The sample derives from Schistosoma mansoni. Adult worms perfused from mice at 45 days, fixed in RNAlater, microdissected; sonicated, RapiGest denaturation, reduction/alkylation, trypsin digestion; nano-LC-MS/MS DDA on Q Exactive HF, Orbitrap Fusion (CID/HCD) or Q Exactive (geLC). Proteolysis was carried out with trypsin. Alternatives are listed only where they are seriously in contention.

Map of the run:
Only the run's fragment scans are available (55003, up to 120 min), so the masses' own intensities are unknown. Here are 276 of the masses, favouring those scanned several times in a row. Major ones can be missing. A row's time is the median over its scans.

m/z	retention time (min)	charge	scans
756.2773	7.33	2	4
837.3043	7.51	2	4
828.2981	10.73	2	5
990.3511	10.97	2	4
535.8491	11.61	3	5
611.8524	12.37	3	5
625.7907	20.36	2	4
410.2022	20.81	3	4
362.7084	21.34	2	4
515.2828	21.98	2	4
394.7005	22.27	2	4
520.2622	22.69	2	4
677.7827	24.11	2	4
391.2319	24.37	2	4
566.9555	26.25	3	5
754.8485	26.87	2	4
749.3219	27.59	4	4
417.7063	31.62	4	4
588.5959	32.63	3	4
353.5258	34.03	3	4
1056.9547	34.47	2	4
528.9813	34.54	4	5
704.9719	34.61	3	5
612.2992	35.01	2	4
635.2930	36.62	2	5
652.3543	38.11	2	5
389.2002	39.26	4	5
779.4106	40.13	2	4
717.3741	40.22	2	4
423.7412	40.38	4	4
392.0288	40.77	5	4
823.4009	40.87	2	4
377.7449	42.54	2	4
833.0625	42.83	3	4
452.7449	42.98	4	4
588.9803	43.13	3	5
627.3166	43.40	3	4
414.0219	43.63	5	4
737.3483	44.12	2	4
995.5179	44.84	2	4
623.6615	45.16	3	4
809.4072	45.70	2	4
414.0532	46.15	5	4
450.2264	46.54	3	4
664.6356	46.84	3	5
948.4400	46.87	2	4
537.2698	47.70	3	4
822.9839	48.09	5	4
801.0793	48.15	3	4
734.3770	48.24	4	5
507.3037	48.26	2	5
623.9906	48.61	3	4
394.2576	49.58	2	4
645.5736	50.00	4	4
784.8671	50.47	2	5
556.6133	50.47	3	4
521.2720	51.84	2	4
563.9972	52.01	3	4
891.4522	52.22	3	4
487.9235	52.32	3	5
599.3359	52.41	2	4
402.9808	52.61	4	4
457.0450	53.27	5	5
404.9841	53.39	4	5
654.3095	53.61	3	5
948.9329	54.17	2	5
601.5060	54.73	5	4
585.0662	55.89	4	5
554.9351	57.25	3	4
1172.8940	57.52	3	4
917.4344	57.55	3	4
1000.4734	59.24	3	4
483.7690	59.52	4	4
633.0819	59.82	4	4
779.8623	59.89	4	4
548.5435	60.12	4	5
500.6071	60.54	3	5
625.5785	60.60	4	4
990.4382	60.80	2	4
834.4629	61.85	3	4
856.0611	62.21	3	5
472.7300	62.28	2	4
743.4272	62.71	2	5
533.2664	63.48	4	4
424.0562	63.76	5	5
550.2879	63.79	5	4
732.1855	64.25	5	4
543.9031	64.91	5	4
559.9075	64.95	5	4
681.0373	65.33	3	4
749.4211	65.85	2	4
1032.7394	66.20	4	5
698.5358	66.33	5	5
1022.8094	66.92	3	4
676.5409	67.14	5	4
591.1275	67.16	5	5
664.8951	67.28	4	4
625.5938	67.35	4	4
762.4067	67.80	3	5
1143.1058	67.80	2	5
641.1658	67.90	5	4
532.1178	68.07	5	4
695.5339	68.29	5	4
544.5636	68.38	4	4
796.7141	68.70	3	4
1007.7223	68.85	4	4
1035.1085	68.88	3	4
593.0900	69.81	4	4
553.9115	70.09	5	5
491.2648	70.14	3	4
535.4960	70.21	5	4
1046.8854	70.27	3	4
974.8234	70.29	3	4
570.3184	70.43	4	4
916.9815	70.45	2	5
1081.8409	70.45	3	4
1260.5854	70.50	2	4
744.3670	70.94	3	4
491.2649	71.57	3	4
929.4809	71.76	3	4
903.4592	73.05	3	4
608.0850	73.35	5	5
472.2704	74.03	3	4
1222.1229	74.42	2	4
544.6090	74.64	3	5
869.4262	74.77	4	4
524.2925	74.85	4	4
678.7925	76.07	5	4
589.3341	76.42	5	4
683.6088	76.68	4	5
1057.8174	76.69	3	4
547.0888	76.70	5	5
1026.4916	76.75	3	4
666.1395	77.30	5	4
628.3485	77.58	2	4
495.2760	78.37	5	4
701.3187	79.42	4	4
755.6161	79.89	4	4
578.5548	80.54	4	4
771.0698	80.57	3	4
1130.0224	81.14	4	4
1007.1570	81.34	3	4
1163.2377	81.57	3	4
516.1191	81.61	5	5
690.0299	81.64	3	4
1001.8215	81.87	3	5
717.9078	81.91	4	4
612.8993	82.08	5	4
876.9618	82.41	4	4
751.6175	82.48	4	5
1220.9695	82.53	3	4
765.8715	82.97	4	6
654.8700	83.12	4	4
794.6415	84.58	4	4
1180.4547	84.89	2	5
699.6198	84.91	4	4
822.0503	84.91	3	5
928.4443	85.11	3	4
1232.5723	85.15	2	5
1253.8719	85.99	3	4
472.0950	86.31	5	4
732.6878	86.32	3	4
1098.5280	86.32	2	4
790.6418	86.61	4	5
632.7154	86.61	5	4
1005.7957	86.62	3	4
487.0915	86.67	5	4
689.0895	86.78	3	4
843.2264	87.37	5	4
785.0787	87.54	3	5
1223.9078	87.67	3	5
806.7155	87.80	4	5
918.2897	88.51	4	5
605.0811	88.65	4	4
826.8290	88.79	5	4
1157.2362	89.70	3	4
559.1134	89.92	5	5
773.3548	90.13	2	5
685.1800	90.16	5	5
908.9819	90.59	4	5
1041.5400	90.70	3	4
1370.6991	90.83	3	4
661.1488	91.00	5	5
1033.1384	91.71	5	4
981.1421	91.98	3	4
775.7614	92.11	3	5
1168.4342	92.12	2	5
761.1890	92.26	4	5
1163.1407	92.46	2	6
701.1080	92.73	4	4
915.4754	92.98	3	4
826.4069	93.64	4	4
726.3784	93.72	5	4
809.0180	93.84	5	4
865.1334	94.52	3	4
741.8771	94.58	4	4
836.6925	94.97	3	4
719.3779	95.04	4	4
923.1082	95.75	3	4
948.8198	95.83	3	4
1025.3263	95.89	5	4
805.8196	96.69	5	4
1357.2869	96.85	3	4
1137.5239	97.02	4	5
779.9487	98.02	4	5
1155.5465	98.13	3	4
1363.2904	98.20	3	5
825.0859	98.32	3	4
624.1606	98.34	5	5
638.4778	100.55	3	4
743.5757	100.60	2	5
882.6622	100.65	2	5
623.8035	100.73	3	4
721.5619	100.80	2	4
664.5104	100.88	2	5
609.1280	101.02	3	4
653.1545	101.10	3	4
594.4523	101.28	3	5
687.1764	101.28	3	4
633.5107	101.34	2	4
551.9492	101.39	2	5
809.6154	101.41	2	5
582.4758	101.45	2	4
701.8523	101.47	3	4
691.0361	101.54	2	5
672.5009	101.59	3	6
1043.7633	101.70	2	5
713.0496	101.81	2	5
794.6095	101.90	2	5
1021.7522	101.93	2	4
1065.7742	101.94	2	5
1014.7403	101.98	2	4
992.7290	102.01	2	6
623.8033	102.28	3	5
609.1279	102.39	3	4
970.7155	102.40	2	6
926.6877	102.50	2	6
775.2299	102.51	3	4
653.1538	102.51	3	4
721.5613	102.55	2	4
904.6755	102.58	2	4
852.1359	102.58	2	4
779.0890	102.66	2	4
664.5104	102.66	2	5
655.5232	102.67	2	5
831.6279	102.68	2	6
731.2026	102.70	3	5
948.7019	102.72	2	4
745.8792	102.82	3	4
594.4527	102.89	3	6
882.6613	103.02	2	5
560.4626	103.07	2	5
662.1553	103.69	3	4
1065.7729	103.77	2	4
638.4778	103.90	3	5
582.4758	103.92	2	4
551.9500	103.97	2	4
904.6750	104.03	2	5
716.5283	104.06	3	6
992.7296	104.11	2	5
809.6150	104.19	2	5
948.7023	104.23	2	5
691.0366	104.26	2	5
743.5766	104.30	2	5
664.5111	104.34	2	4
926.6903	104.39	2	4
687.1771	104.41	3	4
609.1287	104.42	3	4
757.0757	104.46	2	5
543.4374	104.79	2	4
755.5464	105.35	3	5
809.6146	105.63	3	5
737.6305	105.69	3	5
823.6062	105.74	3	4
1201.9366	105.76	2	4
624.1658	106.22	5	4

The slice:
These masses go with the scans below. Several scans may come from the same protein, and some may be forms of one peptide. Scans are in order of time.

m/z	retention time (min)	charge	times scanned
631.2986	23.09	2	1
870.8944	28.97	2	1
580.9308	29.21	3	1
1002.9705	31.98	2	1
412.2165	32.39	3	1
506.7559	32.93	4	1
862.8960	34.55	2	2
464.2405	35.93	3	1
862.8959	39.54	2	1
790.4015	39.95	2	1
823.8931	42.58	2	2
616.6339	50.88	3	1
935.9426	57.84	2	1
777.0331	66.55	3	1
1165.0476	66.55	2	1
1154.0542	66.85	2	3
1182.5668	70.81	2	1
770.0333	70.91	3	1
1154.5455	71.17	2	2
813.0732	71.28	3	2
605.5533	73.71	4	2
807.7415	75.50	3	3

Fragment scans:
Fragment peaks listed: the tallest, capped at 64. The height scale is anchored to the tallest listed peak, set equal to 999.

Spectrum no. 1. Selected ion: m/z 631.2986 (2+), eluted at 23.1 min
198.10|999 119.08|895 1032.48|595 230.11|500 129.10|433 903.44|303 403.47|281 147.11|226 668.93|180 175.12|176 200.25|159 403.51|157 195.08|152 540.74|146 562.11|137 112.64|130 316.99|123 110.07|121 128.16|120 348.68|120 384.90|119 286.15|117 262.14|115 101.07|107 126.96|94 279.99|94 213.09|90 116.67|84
Peaks accounted for:
ion	m/z
y9	1032.48
b2	230.11
y1-H2O	129.10
y8	903.44
y1	147.11
y2	262.14
Imm-Q	101.07
b2-NH3	213.09
Match: TQEALQAEEDK
Certainty: 90%
Lower-ranked matches: none

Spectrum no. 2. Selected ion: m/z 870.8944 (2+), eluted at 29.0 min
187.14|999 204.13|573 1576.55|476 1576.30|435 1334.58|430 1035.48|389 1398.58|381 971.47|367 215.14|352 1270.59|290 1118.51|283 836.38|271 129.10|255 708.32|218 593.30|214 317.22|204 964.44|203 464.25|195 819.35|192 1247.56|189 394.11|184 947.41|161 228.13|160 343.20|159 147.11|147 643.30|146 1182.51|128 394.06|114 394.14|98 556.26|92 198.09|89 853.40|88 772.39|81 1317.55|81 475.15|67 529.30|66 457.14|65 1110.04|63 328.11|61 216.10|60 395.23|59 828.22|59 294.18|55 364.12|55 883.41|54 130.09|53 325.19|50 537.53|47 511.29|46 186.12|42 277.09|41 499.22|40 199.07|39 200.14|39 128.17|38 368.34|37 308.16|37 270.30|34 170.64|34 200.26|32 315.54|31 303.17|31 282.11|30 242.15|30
Peaks accounted for:
ion	m/z
a2	187.14
y2	204.13
y12-CH4SO	1334.58
y9	1035.48
y12	1398.58
y9-CH4SO	971.47
b2	215.14
y10-CH4SO	1118.51
y7	836.38
y1-H2O	129.10
y6	708.32
y5	593.30
y3	317.22
y8	964.44
y4	464.25
y7-NH3	819.35
y11-CH4SO	1247.56
y8-NH3	947.41
b3	343.20
y1	147.11
y10	1182.51
internal-QS-H2O	198.09
y5-CH4SO	529.30
internal-QS	216.10
internal-SEM(ox)	364.12
y1-NH3	130.09
b3-H2O	325.19
y2-H2O	186.12
internal-EM(ox)	277.09
internal-LQ	242.15
Match: TLQSEM(ox)AQQDEM(ox)IGK
Certainty: 99%
Lower-ranked matches: none

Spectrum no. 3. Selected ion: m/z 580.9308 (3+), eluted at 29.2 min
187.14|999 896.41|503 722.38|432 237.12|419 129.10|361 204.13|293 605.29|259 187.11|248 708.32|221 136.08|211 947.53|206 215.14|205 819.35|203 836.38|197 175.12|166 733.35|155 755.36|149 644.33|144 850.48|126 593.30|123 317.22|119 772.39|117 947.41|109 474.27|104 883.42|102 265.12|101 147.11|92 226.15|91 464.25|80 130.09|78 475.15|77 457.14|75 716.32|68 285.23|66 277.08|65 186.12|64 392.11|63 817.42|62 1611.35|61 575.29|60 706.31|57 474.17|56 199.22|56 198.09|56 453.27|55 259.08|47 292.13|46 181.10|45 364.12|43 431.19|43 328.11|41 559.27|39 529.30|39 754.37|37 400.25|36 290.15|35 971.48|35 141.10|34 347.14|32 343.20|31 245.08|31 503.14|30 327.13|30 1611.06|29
The same neutral mass as scan 2, at another charge and at about the same time. The peaks in common include scan 2's b3, y1, y2, y3, y4, y5, y6 and y7.
Peaks accounted for:
ion	m/z
a2	187.14
y1-H2O	129.10
y2	204.13
y2-NH3	187.11
y6	708.32
b2	215.14
y7-NH3	819.35
y7	836.38
y6-CH4SO	644.33
y5	593.30
y3	317.22
y7-CH4SO	772.39
y8-NH3	947.41
y1	147.11
y4	464.25
y1-NH3	130.09
y2-H2O	186.12
internal-DEM(ox)	392.11
y5-H2O	575.29
b6	706.31
internal-SEM(ox)	364.12
b5	559.27
y5-CH4SO	529.30
y4-CH4SO	400.25
y9-CH4SO	971.48
internal-M(ox)AQ	347.14
b3	343.20
Match: TLQSEM(ox)AQQDEM(ox)IGK
Certainty: 99%
Lower-ranked matches: none

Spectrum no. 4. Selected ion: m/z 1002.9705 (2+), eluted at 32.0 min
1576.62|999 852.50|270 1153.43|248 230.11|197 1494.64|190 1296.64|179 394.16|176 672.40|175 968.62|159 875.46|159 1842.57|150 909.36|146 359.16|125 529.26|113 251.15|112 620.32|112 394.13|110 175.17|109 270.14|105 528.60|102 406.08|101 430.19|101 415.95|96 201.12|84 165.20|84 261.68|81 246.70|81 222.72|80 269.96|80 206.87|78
Peaks accounted for:
ion	m/z
y7	852.50
b10	1153.43
b2	230.11
b13	1494.64
b8	909.36
b3	359.16
b4	430.19
Match: TQEALQAEEDKVNHLNK plus a calcium ion in place of two protons (+37.947 Da), site not determined
Certainty: 40%
Lower-ranked matches: none

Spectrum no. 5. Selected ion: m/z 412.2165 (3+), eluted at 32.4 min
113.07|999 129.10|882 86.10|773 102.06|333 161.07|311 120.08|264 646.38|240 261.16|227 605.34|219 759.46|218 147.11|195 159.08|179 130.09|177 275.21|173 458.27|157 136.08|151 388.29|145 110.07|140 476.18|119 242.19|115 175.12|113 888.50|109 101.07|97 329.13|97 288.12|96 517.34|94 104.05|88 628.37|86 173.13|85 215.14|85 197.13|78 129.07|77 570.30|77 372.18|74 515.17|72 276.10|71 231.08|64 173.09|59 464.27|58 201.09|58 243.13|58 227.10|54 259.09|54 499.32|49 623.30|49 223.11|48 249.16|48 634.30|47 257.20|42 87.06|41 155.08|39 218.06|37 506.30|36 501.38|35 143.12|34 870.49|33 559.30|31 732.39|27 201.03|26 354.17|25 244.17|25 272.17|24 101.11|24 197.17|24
Peaks accounted for:
ion	m/z
y1-H2O	129.10
Imm-L/I	86.10
Imm-E	102.06
a1	161.07
y5	646.38
y6	759.46
y1	147.11
y1-NH3	130.09
y2	275.21
y3	388.29
b4	476.18
y7	888.50
b3-H2O	329.13
internal-SAE	288.12
y4	517.34
Imm-M	104.05
y5-H2O	628.37
internal-EIE	372.18
b2	276.10
y4-H2O	499.32
y2-H2O	257.20
y7-H2O	870.49
internal-EIE-H2O	354.17
Imm-K	101.11
Match: (cam)-MSAEIEELKK
Certainty: 70%
Lower-ranked matches: none

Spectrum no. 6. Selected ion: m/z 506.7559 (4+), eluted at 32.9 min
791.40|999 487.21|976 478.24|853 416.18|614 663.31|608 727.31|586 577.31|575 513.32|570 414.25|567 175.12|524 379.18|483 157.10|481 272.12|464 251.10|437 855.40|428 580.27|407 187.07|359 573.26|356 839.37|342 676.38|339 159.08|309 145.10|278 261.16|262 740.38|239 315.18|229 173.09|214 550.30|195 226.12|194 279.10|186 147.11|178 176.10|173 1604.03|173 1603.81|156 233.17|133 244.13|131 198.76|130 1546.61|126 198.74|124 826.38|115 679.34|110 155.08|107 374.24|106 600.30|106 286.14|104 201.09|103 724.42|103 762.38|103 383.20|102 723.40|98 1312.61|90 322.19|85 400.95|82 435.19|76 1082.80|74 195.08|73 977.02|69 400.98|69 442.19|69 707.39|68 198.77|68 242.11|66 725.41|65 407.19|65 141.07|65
Peaks accounted for:
ion	m/z
b4	487.21
b3	416.18
b1	159.08
y2	261.16
y1	147.11
y2-NH3	244.13
y3	374.24
b5	600.30
y6	724.42
y6-NH3	707.39
Match: (cam)-TQEALQAEEDKVNHLNK
Certainty: 90%
Lower-ranked matches: none

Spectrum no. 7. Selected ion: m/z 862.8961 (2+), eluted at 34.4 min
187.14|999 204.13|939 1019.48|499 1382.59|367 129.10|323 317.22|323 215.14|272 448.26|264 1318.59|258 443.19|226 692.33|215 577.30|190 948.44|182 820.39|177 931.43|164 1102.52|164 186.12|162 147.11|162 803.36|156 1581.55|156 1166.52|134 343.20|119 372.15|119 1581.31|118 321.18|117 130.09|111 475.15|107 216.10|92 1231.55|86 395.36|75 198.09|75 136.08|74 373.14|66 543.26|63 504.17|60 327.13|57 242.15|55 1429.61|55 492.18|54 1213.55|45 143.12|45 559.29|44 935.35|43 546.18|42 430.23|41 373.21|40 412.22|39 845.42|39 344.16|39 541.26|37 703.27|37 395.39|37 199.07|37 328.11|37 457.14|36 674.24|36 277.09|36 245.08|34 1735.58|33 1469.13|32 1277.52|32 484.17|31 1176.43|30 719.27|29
Relative to scan 3, this peptide measures about 15.99 Da lighter. Shared peaks include scan 3's b2, b3, y1, y2 and y3. Shifted by that mass: scan 3's y4 to 448.26, y5 to 577.30, y6 to 692.33, y7 to 820.39.
Peaks accounted for:
ion	m/z
a2	187.14
y2	204.13
y9	1019.48
y12	1382.59
y1-H2O	129.10
y3	317.22
b2	215.14
y4	448.26
y12-CH4SO	1318.59
y6	692.33
y5	577.30
y8	948.44
y7	820.39
y8-NH3	931.43
y10-CH4SO	1102.52
y2-H2O	186.12
y1	147.11
y7-NH3	803.36
y10	1166.52
b3	343.20
internal-QQD	372.15
y1-NH3	130.09
internal-QS	216.10
internal-QS-H2O	198.09
internal-QDE	373.14
internal-QDEM	504.17
internal-LQ	242.15
internal-QSEM(ox)	492.18
y5-H2O	559.29
b4	430.23
b4-H2O	412.22
b5-H2O	541.26
internal-EM(ox)	277.09
internal-DE	245.08
b11	1277.52
Match: TLQSEM(ox)AQQDEMIGK
Certainty: 99%
Lower-ranked matches: none

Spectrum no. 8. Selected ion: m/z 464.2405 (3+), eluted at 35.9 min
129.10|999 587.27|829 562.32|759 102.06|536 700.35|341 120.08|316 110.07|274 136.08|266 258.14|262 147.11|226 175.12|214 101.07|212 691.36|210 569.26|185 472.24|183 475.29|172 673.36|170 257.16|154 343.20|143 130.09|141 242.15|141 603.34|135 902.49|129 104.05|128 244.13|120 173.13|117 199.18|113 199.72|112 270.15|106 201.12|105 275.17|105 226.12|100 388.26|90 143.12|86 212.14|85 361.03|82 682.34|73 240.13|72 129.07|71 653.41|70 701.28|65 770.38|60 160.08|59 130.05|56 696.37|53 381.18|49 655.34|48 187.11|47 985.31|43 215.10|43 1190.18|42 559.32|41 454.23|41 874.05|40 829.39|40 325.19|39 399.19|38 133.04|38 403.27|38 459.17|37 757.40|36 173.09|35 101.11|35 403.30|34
Peaks accounted for:
ion	m/z
y1-H2O	129.10
b5	587.27
y5	562.32
Imm-E	102.06
b6	700.35
y2-NH3	258.14
y1	147.11
Imm-Q	101.07
y6	691.36
b5-H2O	569.26
b4	472.24
y4	475.29
y6-H2O	673.36
y2-H2O	257.16
b3	343.20
y1-NH3	130.09
internal-LQ	242.15
b2	244.13
internal-SL-CO	173.13
internal-SL	201.12
y2	275.17
b2-H2O	226.12
y3	388.26
b6-H2O	682.34
internal-DV-CO	187.11
internal-DV	215.10
b4-H2O	454.23
b7	829.39
b3-H2O	325.19
internal-DVED	459.17
a1	101.11
Match: KDVEDLESSLQK
Certainty: 99%
Lower-ranked matches: none

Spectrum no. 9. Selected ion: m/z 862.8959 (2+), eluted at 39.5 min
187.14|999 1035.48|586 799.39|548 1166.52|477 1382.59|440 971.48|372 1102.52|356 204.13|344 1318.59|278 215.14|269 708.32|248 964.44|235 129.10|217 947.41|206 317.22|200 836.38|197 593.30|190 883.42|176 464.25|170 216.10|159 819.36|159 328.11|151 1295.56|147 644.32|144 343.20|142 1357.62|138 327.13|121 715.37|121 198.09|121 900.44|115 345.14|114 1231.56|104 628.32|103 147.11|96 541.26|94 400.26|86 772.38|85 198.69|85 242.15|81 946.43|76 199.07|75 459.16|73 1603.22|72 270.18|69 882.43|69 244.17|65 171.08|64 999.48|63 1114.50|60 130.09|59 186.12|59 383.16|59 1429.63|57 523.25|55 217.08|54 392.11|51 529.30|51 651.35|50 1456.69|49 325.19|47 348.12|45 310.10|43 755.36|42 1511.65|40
Same precursor as scan 7, but 5 min later. A modification may sit on another residue here, which would move the fragments between the two sites. Shared peaks include scan 7's b2, b3, y1, y2, y3, y10 and y12.
Peaks accounted for:
ion	m/z
a2	187.14
y9	1035.48
y10	1166.52
y12	1382.59
y9-CH4SO	971.48
y10-CH4SO	1102.52
y2	204.13
y12-CH4SO	1318.59
b2	215.14
y6	708.32
y8	964.44
y1-H2O	129.10
y8-NH3	947.41
y3	317.22
y7	836.38
y5	593.30
y4	464.25
internal-QS	216.10
y7-NH3	819.36
y11	1295.56
y6-CH4SO	644.32
b3	343.20
internal-QSE-H2O	327.13
internal-QS-H2O	198.09
y8-CH4SO	900.44
internal-QSE	345.14
y11-CH4SO	1231.56
y1	147.11
b5-H2O	541.26
y4-CH4SO	400.26
y7-CH4SO	772.38
internal-LQ	242.15
y8-H2O	946.43
internal-SE-H2O	199.07
y1-NH3	130.09
y2-H2O	186.12
internal-SE	217.08
internal-DEM(ox)	392.11
y5-CH4SO	529.30
b3-H2O	325.19
internal-SEM	348.12
Match: TLQSEMAQQDEM(ox)IGK
Certainty: 99%
Lower-ranked matches: none

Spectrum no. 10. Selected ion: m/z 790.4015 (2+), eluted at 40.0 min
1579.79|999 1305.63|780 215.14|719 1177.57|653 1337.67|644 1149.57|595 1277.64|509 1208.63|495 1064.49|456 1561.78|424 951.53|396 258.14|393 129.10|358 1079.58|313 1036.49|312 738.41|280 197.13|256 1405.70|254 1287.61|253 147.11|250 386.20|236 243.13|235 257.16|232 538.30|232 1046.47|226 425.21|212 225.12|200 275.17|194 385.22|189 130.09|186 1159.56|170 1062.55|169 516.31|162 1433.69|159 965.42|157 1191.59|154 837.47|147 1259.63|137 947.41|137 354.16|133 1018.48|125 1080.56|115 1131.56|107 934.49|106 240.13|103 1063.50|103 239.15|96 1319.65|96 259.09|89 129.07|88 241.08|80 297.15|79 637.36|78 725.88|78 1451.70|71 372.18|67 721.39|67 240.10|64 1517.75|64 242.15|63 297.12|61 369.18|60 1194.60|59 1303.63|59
Peaks accounted for: no ion series assigned
Match: unassigned

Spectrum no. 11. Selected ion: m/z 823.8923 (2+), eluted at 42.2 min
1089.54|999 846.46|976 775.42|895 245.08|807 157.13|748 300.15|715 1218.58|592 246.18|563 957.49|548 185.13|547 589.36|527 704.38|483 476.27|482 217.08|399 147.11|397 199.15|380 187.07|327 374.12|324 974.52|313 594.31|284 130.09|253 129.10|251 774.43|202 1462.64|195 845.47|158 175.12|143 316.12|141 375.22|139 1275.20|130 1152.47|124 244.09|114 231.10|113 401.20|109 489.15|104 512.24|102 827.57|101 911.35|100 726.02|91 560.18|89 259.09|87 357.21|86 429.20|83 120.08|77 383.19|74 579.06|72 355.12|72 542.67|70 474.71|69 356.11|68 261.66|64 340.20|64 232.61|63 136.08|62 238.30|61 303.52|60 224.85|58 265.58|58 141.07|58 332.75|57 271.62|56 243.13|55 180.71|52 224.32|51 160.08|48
Peaks accounted for:
ion	m/z
y10	1089.54
y8	846.46
y7	775.42
internal-DE	245.08
a2	157.13
b3	300.15
y11	1218.58
y2	246.18
y9-NH3	957.49
b2	185.13
y5	589.36
y6	704.38
y4	476.27
internal-DE-CO	217.08
y1	147.11
internal-AD	187.07
internal-DEE	374.12
y9	974.52
y1-NH3	130.09
y1-H2O	129.10
y13	1462.64
internal-ADE	316.12
y3	375.22
internal-DQ	244.09
internal-TE	231.10
a4	401.20
internal-DEED	489.15
internal-EE	259.09
y3-H2O	357.21
b4	429.20
internal-DEE-H2O	356.11
Match: LADEEDQAAN(deam)LTEVK
Certainty: 99%
Lower-ranked matches: none

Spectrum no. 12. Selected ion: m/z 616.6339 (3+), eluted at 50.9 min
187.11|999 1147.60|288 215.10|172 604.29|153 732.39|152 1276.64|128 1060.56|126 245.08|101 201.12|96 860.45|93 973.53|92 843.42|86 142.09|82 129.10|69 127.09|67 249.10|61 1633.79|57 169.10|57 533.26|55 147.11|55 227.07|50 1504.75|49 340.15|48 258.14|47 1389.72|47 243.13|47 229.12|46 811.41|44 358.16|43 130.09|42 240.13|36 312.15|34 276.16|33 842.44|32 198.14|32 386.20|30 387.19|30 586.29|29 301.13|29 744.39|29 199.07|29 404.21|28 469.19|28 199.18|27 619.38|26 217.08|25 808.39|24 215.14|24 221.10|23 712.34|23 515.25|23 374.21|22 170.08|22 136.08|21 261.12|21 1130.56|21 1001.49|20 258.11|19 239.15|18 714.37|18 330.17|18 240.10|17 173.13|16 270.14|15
Peaks accounted for:
ion	m/z
a2	187.11
y10	1147.60
b2	215.10
y5	604.29
y6	732.39
y11	1276.64
y9	1060.56
internal-ED	245.08
internal-SL	201.12
y7	860.45
y8	973.53
y7-NH3	843.42
y1-H2O	129.10
y14	1633.79
y4	533.26
y1	147.11
internal-ED-H2O	227.07
y13	1504.75
internal-EDL-H2O	340.15
y2-H2O	258.14
y12	1389.72
internal-LE	243.13
internal-VE	229.12
internal-EDL	358.16
y1-NH3	130.09
internal-LES-H2O	312.15
y2	276.16
y7-H2O	842.44
y3-H2O	386.20
y3-NH3	387.19
y5-H2O	586.29
internal-ES-H2O	199.07
y3	404.21
internal-ES	217.08
y14-H2O²⁺	808.39
internal-LE-CO	215.14
y4-H2O	515.25
y10-NH3	1130.56
internal-EQ	258.11
internal-LES	330.17
internal-EQ-H2O	240.10
internal-SL-CO	173.13
Match: DVEDLESSLQKAEQEK
Certainty: 99%
Lower-ranked matches: none

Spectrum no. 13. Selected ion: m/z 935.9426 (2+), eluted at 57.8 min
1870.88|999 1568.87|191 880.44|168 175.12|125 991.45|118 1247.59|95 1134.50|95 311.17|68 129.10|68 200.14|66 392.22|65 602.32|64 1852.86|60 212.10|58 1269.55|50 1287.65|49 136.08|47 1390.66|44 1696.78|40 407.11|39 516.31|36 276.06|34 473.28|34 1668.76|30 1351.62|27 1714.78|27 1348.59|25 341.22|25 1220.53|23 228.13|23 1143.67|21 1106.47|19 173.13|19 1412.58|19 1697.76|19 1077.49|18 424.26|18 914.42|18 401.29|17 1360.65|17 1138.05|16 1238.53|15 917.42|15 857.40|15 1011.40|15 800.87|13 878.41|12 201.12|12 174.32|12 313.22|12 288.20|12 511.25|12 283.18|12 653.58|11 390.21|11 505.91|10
Peaks accounted for:
ion	m/z
p	1870.88
b8	880.44
y1	175.12
y8	991.45
b2	200.14
b11	1269.55
b15	1696.78
y4	473.28
y9	1106.47
b3	313.22
Match: AKLESTLDEMEENLAR with a sodium ion in place of a proton (+21.982 Da); the site is not settled
Certainty: 40%
Lower-ranked matches: none

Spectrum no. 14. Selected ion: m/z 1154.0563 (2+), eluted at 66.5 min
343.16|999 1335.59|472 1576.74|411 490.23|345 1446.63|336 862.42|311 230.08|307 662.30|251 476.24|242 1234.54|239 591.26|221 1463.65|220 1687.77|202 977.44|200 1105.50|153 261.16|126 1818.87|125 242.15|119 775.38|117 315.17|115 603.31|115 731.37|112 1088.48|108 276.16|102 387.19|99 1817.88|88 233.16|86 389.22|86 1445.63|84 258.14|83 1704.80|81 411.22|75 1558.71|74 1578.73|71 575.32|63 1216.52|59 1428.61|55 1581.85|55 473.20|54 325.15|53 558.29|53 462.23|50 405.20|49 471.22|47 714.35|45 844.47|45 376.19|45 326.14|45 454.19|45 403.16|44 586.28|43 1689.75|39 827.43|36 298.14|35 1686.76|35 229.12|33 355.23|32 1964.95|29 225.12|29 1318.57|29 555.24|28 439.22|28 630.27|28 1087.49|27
Peaks accounted for:
ion	m/z
b3	343.16
y12	1335.59
y14	1576.74
b4	490.23
y13-NH3	1446.63
y8	862.42
b2	230.08
y6	662.30
y4	476.24
y11	1234.54
y5	591.26
y13	1463.65
y15-NH3	1687.77
y9	977.44
y10	1105.50
internal-LF	261.16
y16 iso1	1818.87
internal-LQ	242.15
y7	775.38
a3	315.17
b5	603.31
b6	731.37
y10-NH3	1088.48
y2	276.16
y3-H2O	387.19
y16	1817.88
internal-LF-CO	233.16
internal-FLQ	389.22
y13-H2O	1445.63
y2-H2O	258.14
y15	1704.80
y14-H2O	1558.71
a5	575.32
y11-H2O	1216.52
b4-NH3	473.20
b3-H2O	325.15
a4	462.23
y3	405.20
b6-NH3	714.35
internal-DLF	376.19
b3-NH3	326.14
b5-NH3	586.28
b7-NH3	827.43
internal-DL	229.12
internal-LQL	355.23
y17	1964.95
y12-NH3	1318.57
y10-H2O	1087.49
Match: NDLFLQLQTEQDSLADAEEK
Certainty: 99%
Lower-ranked matches: none

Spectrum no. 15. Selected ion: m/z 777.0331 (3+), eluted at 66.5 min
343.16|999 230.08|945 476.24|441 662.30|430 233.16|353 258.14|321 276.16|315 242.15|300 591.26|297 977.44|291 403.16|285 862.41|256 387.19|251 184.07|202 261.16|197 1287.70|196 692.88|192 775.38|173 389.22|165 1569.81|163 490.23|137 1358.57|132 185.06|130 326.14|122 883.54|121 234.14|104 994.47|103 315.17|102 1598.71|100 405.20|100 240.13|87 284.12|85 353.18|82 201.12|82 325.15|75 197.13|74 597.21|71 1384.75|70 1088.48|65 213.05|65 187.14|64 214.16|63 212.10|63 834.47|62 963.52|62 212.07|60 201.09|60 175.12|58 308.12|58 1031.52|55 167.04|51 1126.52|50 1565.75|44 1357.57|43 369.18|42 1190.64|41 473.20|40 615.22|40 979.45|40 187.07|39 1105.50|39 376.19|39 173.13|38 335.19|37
Compared with scan 14, the neutral mass is about 21.98 Da heavier. Recurring here: scan 14's y3, y4, y5, y6, y7, y8, y9 and y10. Moved by the same mass: that scan's y12 to 1357.57, y14 to 1598.71.
Peaks accounted for:
ion	m/z
b3	343.16
b2	230.08
y4	476.24
y6	662.30
internal-LF-CO	233.16
y2-H2O	258.14
y2	276.16
internal-LQ	242.15
y5	591.26
y9	977.44
y8	862.41
y3-H2O	387.19
internal-LF	261.16
y7	775.38
internal-FLQ	389.22
b4	490.23
b3-NH3	326.14
a3	315.17
y14	1598.71
y3	405.20
internal-SL	201.12
b3-H2O	325.15
y10-NH3	1088.48
b2-NH3	213.05
internal-LQ-CO	214.16
b2-H2O	212.07
internal-AE	201.09
y12	1357.57
b4-NH3	473.20
internal-AD	187.07
y10	1105.50
internal-DLF	376.19
internal-SL-CO	173.13
Match: NDLFLQLQTEQDSLADAEEK and a sodium ion in place of a proton (+21.982 Da), position not fixed by the fragments
Certainty: 90%
Lower-ranked matches: none

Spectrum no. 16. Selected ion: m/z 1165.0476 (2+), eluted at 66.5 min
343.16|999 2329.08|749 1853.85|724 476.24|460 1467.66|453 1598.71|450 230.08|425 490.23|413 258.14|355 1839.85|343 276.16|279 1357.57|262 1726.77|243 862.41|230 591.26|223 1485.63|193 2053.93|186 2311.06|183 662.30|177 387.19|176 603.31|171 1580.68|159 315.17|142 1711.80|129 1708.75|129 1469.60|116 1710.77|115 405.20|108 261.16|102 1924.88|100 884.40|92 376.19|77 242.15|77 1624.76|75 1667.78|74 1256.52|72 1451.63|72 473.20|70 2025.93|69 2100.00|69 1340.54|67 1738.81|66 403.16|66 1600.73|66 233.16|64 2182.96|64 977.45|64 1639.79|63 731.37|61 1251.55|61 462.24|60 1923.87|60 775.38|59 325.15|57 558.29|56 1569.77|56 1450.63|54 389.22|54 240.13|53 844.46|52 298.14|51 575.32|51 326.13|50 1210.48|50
The same neutral mass as scan 15, at another charge and at about the same time. A modification may sit on another residue here, which would move the fragments between the two sites. The peaks in common include scan 15's y3, y4, y5, y6, y7, y8, y12 and y14.
Peaks accounted for:
ion	m/z
b3	343.16
p	2329.08
b16	1853.85
y4	476.24
y14	1598.71
b2	230.08
b4	490.23
y2-H2O	258.14
y16	1839.85
y2	276.16
y12	1357.57
y15	1726.77
y8	862.41
y5	591.26
y13	1485.63
b18	2053.93
y6	662.30
y3-H2O	387.19
b5	603.31
a3	315.17
y3	405.20
internal-LF	261.16
b17	1924.88
internal-DLF	376.19
internal-LQ	242.15
b14	1667.78
y11	1256.52
b12-NH3 iso1	1451.63
b4-NH3	473.20
a18	2025.93
y18	2100.00
y12-NH3	1340.54
b15	1738.81
internal-LF-CO	233.16
b19	2182.96
a14	1639.79
b6	731.37
a4	462.24
y7	775.38
b3-H2O	325.15
b12-NH3	1450.63
internal-FLQ	389.22
b7	844.46
a5	575.32
b3-NH3	326.13
Match: NDLFLQLQTEQDSLADAEEK with a sodium ion in place of a proton (+21.982 Da) (unlocalised)
Certainty: 90%
Lower-ranked matches: none

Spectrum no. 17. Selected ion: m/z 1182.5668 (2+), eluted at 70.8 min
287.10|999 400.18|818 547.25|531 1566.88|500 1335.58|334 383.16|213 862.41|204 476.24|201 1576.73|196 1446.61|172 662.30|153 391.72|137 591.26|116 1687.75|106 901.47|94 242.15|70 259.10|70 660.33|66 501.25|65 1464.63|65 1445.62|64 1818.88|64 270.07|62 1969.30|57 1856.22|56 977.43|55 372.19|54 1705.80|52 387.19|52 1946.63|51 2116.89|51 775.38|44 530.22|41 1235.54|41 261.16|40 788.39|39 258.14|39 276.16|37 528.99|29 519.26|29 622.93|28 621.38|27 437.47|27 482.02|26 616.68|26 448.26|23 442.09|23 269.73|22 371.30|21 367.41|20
Against scan 14, the neutral mass is about 57.02 Da heavier. The peaks in common include that scan's y4, y5, y6, y7, y8, y9, y12 and y14. Shifted by that mass: that scan's b2 to 287.10, b3 to 400.18, b4 to 547.25, b5 to 660.33, b6 to 788.39.
Peaks accounted for:
ion	m/z
b2	287.10
b3	400.18
b4	547.25
y12	1335.58
b3-NH3	383.16
y8	862.41
y4	476.24
y14	1576.73
y13-NH3	1446.61
y6	662.30
y5	591.26
y15-NH3	1687.75
b7	901.47
a2	259.10
b5	660.33
y13-H2O	1445.62
b2-NH3	270.07
y9	977.43
a3	372.19
y3-H2O	387.19
y7	775.38
b4-NH3	530.22
internal-LF	261.16
b6	788.39
y2-H2O	258.14
y2	276.16
a4	519.26
Match: (cam)-NDLFLQLQTEQDSLADAEEK
Certainty: 70%
Lower-ranked matches: none

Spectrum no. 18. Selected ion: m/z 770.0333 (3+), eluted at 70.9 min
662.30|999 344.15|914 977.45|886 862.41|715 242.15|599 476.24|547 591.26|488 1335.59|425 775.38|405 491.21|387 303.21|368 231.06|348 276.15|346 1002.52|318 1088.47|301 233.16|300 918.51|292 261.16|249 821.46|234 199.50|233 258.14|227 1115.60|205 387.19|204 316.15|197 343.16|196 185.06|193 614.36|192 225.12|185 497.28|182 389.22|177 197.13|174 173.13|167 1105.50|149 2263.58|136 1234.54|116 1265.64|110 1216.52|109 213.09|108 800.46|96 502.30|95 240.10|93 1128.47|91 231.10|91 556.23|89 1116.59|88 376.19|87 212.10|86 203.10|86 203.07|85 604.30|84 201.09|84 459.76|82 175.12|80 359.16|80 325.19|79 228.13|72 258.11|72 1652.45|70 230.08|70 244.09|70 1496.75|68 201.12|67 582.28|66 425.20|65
Against scan 14, the neutral mass is about 0.98 Da heavier. The peaks in common include scan 14's y5, y6, y7, y8, y9, y10, y11 and y12. Shifted by that mass: scan 14's b2 to 231.06, b3 to 344.15, b4 to 491.21, b5 to 604.30.
Peaks accounted for:
ion	m/z
y6	662.30
b3	344.15
y9	977.45
y8	862.41
internal-LQ	242.15
y4	476.24
y5	591.26
y12	1335.59
y7	775.38
b4	491.21
b2	231.06
y2	276.15
y10-NH3	1088.47
internal-LF-CO	233.16
internal-LF	261.16
y2-H2O	258.14
y3-H2O	387.19
a3	316.15
internal-FLQ	389.22
internal-SL-CO	173.13
y10	1105.50
y11	1234.54
y11-H2O	1216.52
internal-TE-H2O	213.09
internal-LFLQ	502.30
internal-EQ-H2O	240.10
internal-TE	231.10
internal-DLF	376.19
y3²⁺	203.10
a2	203.07
b5	604.30
internal-AE	201.09
internal-QTE	359.16
internal-EQ	258.11
internal-QD	244.09
internal-SL	201.12
Match: N(deam)DLFLQLQTEQDSLADAEEK
Certainty: 95%
Lower-ranked matches: none

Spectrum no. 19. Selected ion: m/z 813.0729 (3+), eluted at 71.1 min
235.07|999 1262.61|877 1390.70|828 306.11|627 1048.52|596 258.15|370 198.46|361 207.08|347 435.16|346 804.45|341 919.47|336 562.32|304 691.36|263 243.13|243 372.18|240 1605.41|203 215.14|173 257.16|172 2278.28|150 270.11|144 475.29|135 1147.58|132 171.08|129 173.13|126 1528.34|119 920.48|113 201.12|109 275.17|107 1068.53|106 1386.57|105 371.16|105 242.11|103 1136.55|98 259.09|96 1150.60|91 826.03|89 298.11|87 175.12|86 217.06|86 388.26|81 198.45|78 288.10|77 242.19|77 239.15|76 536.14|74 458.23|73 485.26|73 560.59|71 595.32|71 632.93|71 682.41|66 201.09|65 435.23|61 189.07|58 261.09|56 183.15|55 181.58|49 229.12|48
Relative to scan 8, this peptide measures about 1046.50 Da heavier. Recurring here: scan 8's y2, y3, y4, y5 and y6.
Peaks accounted for:
ion	m/z
b2	235.07
y11	1262.61
y12	1390.70
b3	306.11
y9	1048.52
y2-NH3	258.15
a2	207.08
b4	435.16
y7	804.45
y8	919.47
y5	562.32
y6	691.36
internal-EI	243.13
internal-EIE	372.18
internal-EI-CO	215.14
y2-H2O	257.16
y4	475.29
y10	1147.58
b2-CH4SO	171.08
internal-SL-CO	173.13
internal-SL	201.12
y2	275.17
b4-CH4SO	371.16
b3-CH4SO	242.11
internal-EE	259.09
b2-H2O	217.06
y3	388.26
b3-H2O	288.10
internal-LK	242.19
internal-IEEL	485.26
internal-AE	201.09
internal-VE	229.12
Match: M(ox)SAEIEELKKDVEDLESSLQK
Certainty: 99%
Lower-ranked matches: none

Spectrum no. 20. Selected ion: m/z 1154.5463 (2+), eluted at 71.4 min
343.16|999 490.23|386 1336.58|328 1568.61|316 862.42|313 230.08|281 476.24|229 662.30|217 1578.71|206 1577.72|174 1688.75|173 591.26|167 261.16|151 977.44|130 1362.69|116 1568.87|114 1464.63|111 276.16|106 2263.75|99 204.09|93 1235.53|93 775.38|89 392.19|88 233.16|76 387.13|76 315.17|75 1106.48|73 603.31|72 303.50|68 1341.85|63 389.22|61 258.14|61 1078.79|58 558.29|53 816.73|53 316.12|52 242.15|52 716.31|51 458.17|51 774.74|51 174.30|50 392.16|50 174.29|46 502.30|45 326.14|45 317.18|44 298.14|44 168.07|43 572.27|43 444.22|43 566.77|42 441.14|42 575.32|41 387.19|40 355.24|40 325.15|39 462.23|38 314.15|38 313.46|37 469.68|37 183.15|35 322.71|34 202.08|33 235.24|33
Same neutral mass as scan 18, in a different charge state. A modification may sit on another residue here, which would move the fragments between the two sites. Recurring here: scan 18's y2, y4, y5, y6, y7, y8 and y9.
Peaks accounted for:
ion	m/z
b3	343.16
b4	490.23
y12	1336.58
y8	862.42
b2	230.08
y4	476.24
y6	662.30
y14	1577.72
y15-NH3	1688.75
y5	591.26
internal-LF	261.16
y9	977.44
y13	1464.63
y2	276.16
y11	1235.53
y7	775.38
internal-LF-CO	233.16
a3	315.17
y10	1106.48
b5	603.31
internal-FLQ	389.22
y2-H2O	258.14
internal-DAE	316.12
internal-LQ	242.15
internal-LFLQ	502.30
b3-NH3	326.14
a5	575.32
y3-H2O	387.19
internal-LQL	355.24
b3-H2O	325.15
a4	462.23
a2	202.08
Match: NDLFLQLQTEQ(deam)DSLADAEEK
Certainty: 99%
Lower-ranked matches: none

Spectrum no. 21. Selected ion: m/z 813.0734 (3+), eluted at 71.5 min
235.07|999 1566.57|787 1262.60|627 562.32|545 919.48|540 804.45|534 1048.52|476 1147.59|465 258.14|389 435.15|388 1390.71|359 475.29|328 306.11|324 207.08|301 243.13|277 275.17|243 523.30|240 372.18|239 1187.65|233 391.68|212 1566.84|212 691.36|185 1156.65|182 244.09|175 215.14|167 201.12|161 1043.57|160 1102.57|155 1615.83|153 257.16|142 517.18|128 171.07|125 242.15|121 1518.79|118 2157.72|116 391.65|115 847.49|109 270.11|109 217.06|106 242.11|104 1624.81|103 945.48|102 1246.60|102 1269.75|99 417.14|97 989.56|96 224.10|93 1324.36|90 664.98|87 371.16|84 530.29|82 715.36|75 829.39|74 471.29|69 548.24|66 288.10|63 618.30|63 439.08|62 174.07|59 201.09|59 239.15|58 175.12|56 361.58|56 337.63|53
Same precursor as scan 19 and at about the same time. Shared peaks include that scan's y5, y6, y7, y8, y9, y10, y11 and y12.
Peaks accounted for:
ion	m/z
b2	235.07
y11	1262.60
y5	562.32
y8	919.48
y7	804.45
y9	1048.52
y10	1147.59
y2-NH3	258.14
b4	435.15
y12	1390.71
y4	475.29
b3	306.11
a2	207.08
internal-EI	243.13
y2	275.17
internal-EIE	372.18
y6	691.36
internal-EI-CO	215.14
internal-SL	201.12
y2-H2O	257.16
b2-CH4SO	171.07
internal-LQ	242.15
y13	1518.79
b2-H2O	217.06
b3-CH4SO	242.11
y16²⁺	945.48
b4-H2O	417.14
b4-CH4SO	371.16
internal-KKDV	471.29
b5	548.24
b3-H2O	288.10
internal-AE	201.09
Match: M(ox)SAEIEELKKDVEDLESSLQK
Certainty: 99%
Lower-ranked matches: none

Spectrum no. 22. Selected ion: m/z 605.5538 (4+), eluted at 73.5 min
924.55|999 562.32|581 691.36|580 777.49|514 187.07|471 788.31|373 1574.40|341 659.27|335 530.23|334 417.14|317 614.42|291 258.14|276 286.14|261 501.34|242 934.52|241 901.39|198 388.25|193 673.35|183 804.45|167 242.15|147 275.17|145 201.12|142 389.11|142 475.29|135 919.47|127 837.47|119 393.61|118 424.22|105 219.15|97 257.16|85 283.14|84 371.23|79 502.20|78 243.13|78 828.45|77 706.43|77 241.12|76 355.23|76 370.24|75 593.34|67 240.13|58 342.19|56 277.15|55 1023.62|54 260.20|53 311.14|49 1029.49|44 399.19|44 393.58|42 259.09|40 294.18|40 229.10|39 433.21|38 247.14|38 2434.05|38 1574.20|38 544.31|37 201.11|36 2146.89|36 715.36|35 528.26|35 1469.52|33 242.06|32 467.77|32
Peaks accounted for:
ion	m/z
y5	562.32
y6	691.36
b7	788.31
b6	659.27
b5	530.23
b4	417.14
y2-NH3	258.14
b8	901.39
y3	388.25
y6-H2O	673.35
y7	804.45
internal-LQ	242.15
y2	275.17
internal-SL	201.12
y4	475.29
y8	919.47
y2-H2O	257.16
y3-NH3	371.23
internal-EI	243.13
y3-H2O	370.24
b9	1029.49
internal-EE	259.09
y5-H2O	544.31
Match: M(ox)S(-h2o)AEIEELKKDVEDLESSLQK
Certainty: 45%
Lower-ranked matches: M(ox)SAE(-h2o)IEELKKDVEDLESSLQK (confidence 40%)
Localization is not certain.

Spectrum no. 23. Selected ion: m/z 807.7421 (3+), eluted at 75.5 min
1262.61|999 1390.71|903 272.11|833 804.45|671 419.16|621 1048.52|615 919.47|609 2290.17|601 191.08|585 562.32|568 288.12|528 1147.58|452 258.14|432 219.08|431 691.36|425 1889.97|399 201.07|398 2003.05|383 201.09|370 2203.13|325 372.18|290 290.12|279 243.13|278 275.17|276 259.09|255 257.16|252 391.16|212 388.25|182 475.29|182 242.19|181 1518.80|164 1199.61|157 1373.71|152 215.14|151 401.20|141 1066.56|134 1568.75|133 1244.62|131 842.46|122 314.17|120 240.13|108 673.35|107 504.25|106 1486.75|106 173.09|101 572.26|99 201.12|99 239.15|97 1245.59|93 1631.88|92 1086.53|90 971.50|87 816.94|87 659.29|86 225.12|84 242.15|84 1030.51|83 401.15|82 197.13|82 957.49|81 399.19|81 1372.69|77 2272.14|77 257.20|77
Compared with scan 19, this peptide measures about 15.99 Da lighter. Recurring here: that scan's y5, y6, y7, y8, y9, y10, y11 and y12. Moved by the same mass: that scan's b2 to 219.08, b3 to 290.12, b4 to 419.16.
Peaks accounted for:
ion	m/z
y11	1262.61
y12	1390.71
b3-H2O	272.11
y7	804.45
b4	419.16
y9	1048.52
y8	919.47
y20	2290.17
a2	191.08
y5	562.32
internal-SAE	288.12
y10	1147.58
y2-NH3	258.14
b2	219.08
y6	691.36
y16	1889.97
b2-H2O	201.07
y17	2003.05
internal-AE	201.09
y19	2203.13
internal-EIE	372.18
b3	290.12
internal-EI	243.13
y2	275.17
internal-EE	259.09
y2-H2O	257.16
a4	391.16
y3	388.25
y4	475.29
internal-LK	242.19
y13	1518.80
b12	1373.71
internal-EI-CO	215.14
internal-SAEI	401.20
y18²⁺	1066.56
internal-AEI	314.17
y6-H2O	673.35
internal-AE-CO	173.09
internal-SL	201.12
y11-NH3	1245.59
y14	1631.88
internal-EI-H2O	225.12
internal-LQ	242.15
y9-H2O	1030.51
b4-H2O	401.15
y12-H2O	1372.69
y20-H2O	2272.14
internal-KK	257.20
Match: MSAEIEELKKDVEDLESSLQK
Certainty: 99%
Lower-ranked matches: none

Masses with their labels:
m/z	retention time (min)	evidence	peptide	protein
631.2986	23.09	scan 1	TQEALQAEEDK	Paramyosin (A0A3Q0KIP4)
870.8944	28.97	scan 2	TLQSEM(ox)AQQDEM(ox)IGK	Paramyosin (A0A3Q0KIP4)
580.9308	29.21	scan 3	TLQSEM(ox)AQQDEM(ox)IGK	Paramyosin (A0A3Q0KIP4)
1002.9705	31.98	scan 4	TQEALQAEEDKVNHLNK with a calcium ion in place of two protons (+37.947 Da) (unlocalised) (only a guess)	Paramyosin (A0A3Q0KIP4), if the peptide is right
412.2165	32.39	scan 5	(cam)-MSAEIEELKK (uncertain)	Paramyosin (A0A3Q0KIP4), if the peptide is right
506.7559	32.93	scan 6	(cam)-TQEALQAEEDKVNHLNK	Paramyosin (A0A3Q0KIP4)
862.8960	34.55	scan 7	TLQSEM(ox)AQQDEMIGK	Paramyosin (A0A3Q0KIP4)
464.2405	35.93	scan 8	KDVEDLESSLQK	Paramyosin (A0A3Q0KIP4)
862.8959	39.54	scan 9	TLQSEMAQQDEM(ox)IGK	Paramyosin (A0A3Q0KIP4)
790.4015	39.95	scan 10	not assigned	-
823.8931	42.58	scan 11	LADEEDQAAN(deam)LTEVK	Paramyosin (A0A3Q0KIP4)
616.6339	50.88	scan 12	DVEDLESSLQKAEQEK	Paramyosin (A0A3Q0KIP4)
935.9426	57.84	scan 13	AKLESTLDEMEENLAR with a sodium ion in place of a proton (+21.982 Da); the site is not settled (only a guess)	Paramyosin (A0A3Q0KIP4), if the peptide is right
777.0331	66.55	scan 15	NDLFLQLQTEQDSLADAEEK with a sodium ion in place of a proton (+21.982 Da); the site is not settled	Paramyosin (A0A3Q0KIP4)
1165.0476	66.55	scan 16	NDLFLQLQTEQDSLADAEEK + a sodium ion in place of a proton (+21.982 Da) (site open)	Paramyosin (A0A3Q0KIP4)
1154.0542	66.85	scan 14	NDLFLQLQTEQDSLADAEEK	Paramyosin (A0A3Q0KIP4)
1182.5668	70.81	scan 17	(cam)-NDLFLQLQTEQDSLADAEEK (uncertain)	Paramyosin (A0A3Q0KIP4), if the peptide is right
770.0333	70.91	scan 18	N(deam)DLFLQLQTEQDSLADAEEK	Paramyosin (A0A3Q0KIP4)
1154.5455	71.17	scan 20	NDLFLQLQTEQ(deam)DSLADAEEK	Paramyosin (A0A3Q0KIP4)
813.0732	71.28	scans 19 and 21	M(ox)SAEIEELKKDVEDLESSLQK	Paramyosin (A0A3Q0KIP4)
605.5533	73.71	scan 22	M(ox)S(-h2o)AEIEELKKDVEDLESSLQK (site uncertain)	Paramyosin (A0A3Q0KIP4)
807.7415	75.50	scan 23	MSAEIEELKKDVEDLESSLQK	Paramyosin (A0A3Q0KIP4)

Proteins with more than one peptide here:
- Scans 1, 2, 3, 6, 7, 8, 9, 11, 12, 14, 15, 16, 18, 19, 20, 21, 22 and 23: 8 peptides of Paramyosin (A0A3Q0KIP4). These scans cover residues 871-890, 912-926, 929-954, 963-977 and 992-1008 of its 1946 residues. Scans 4, 5, 13 and 17 may belong here too.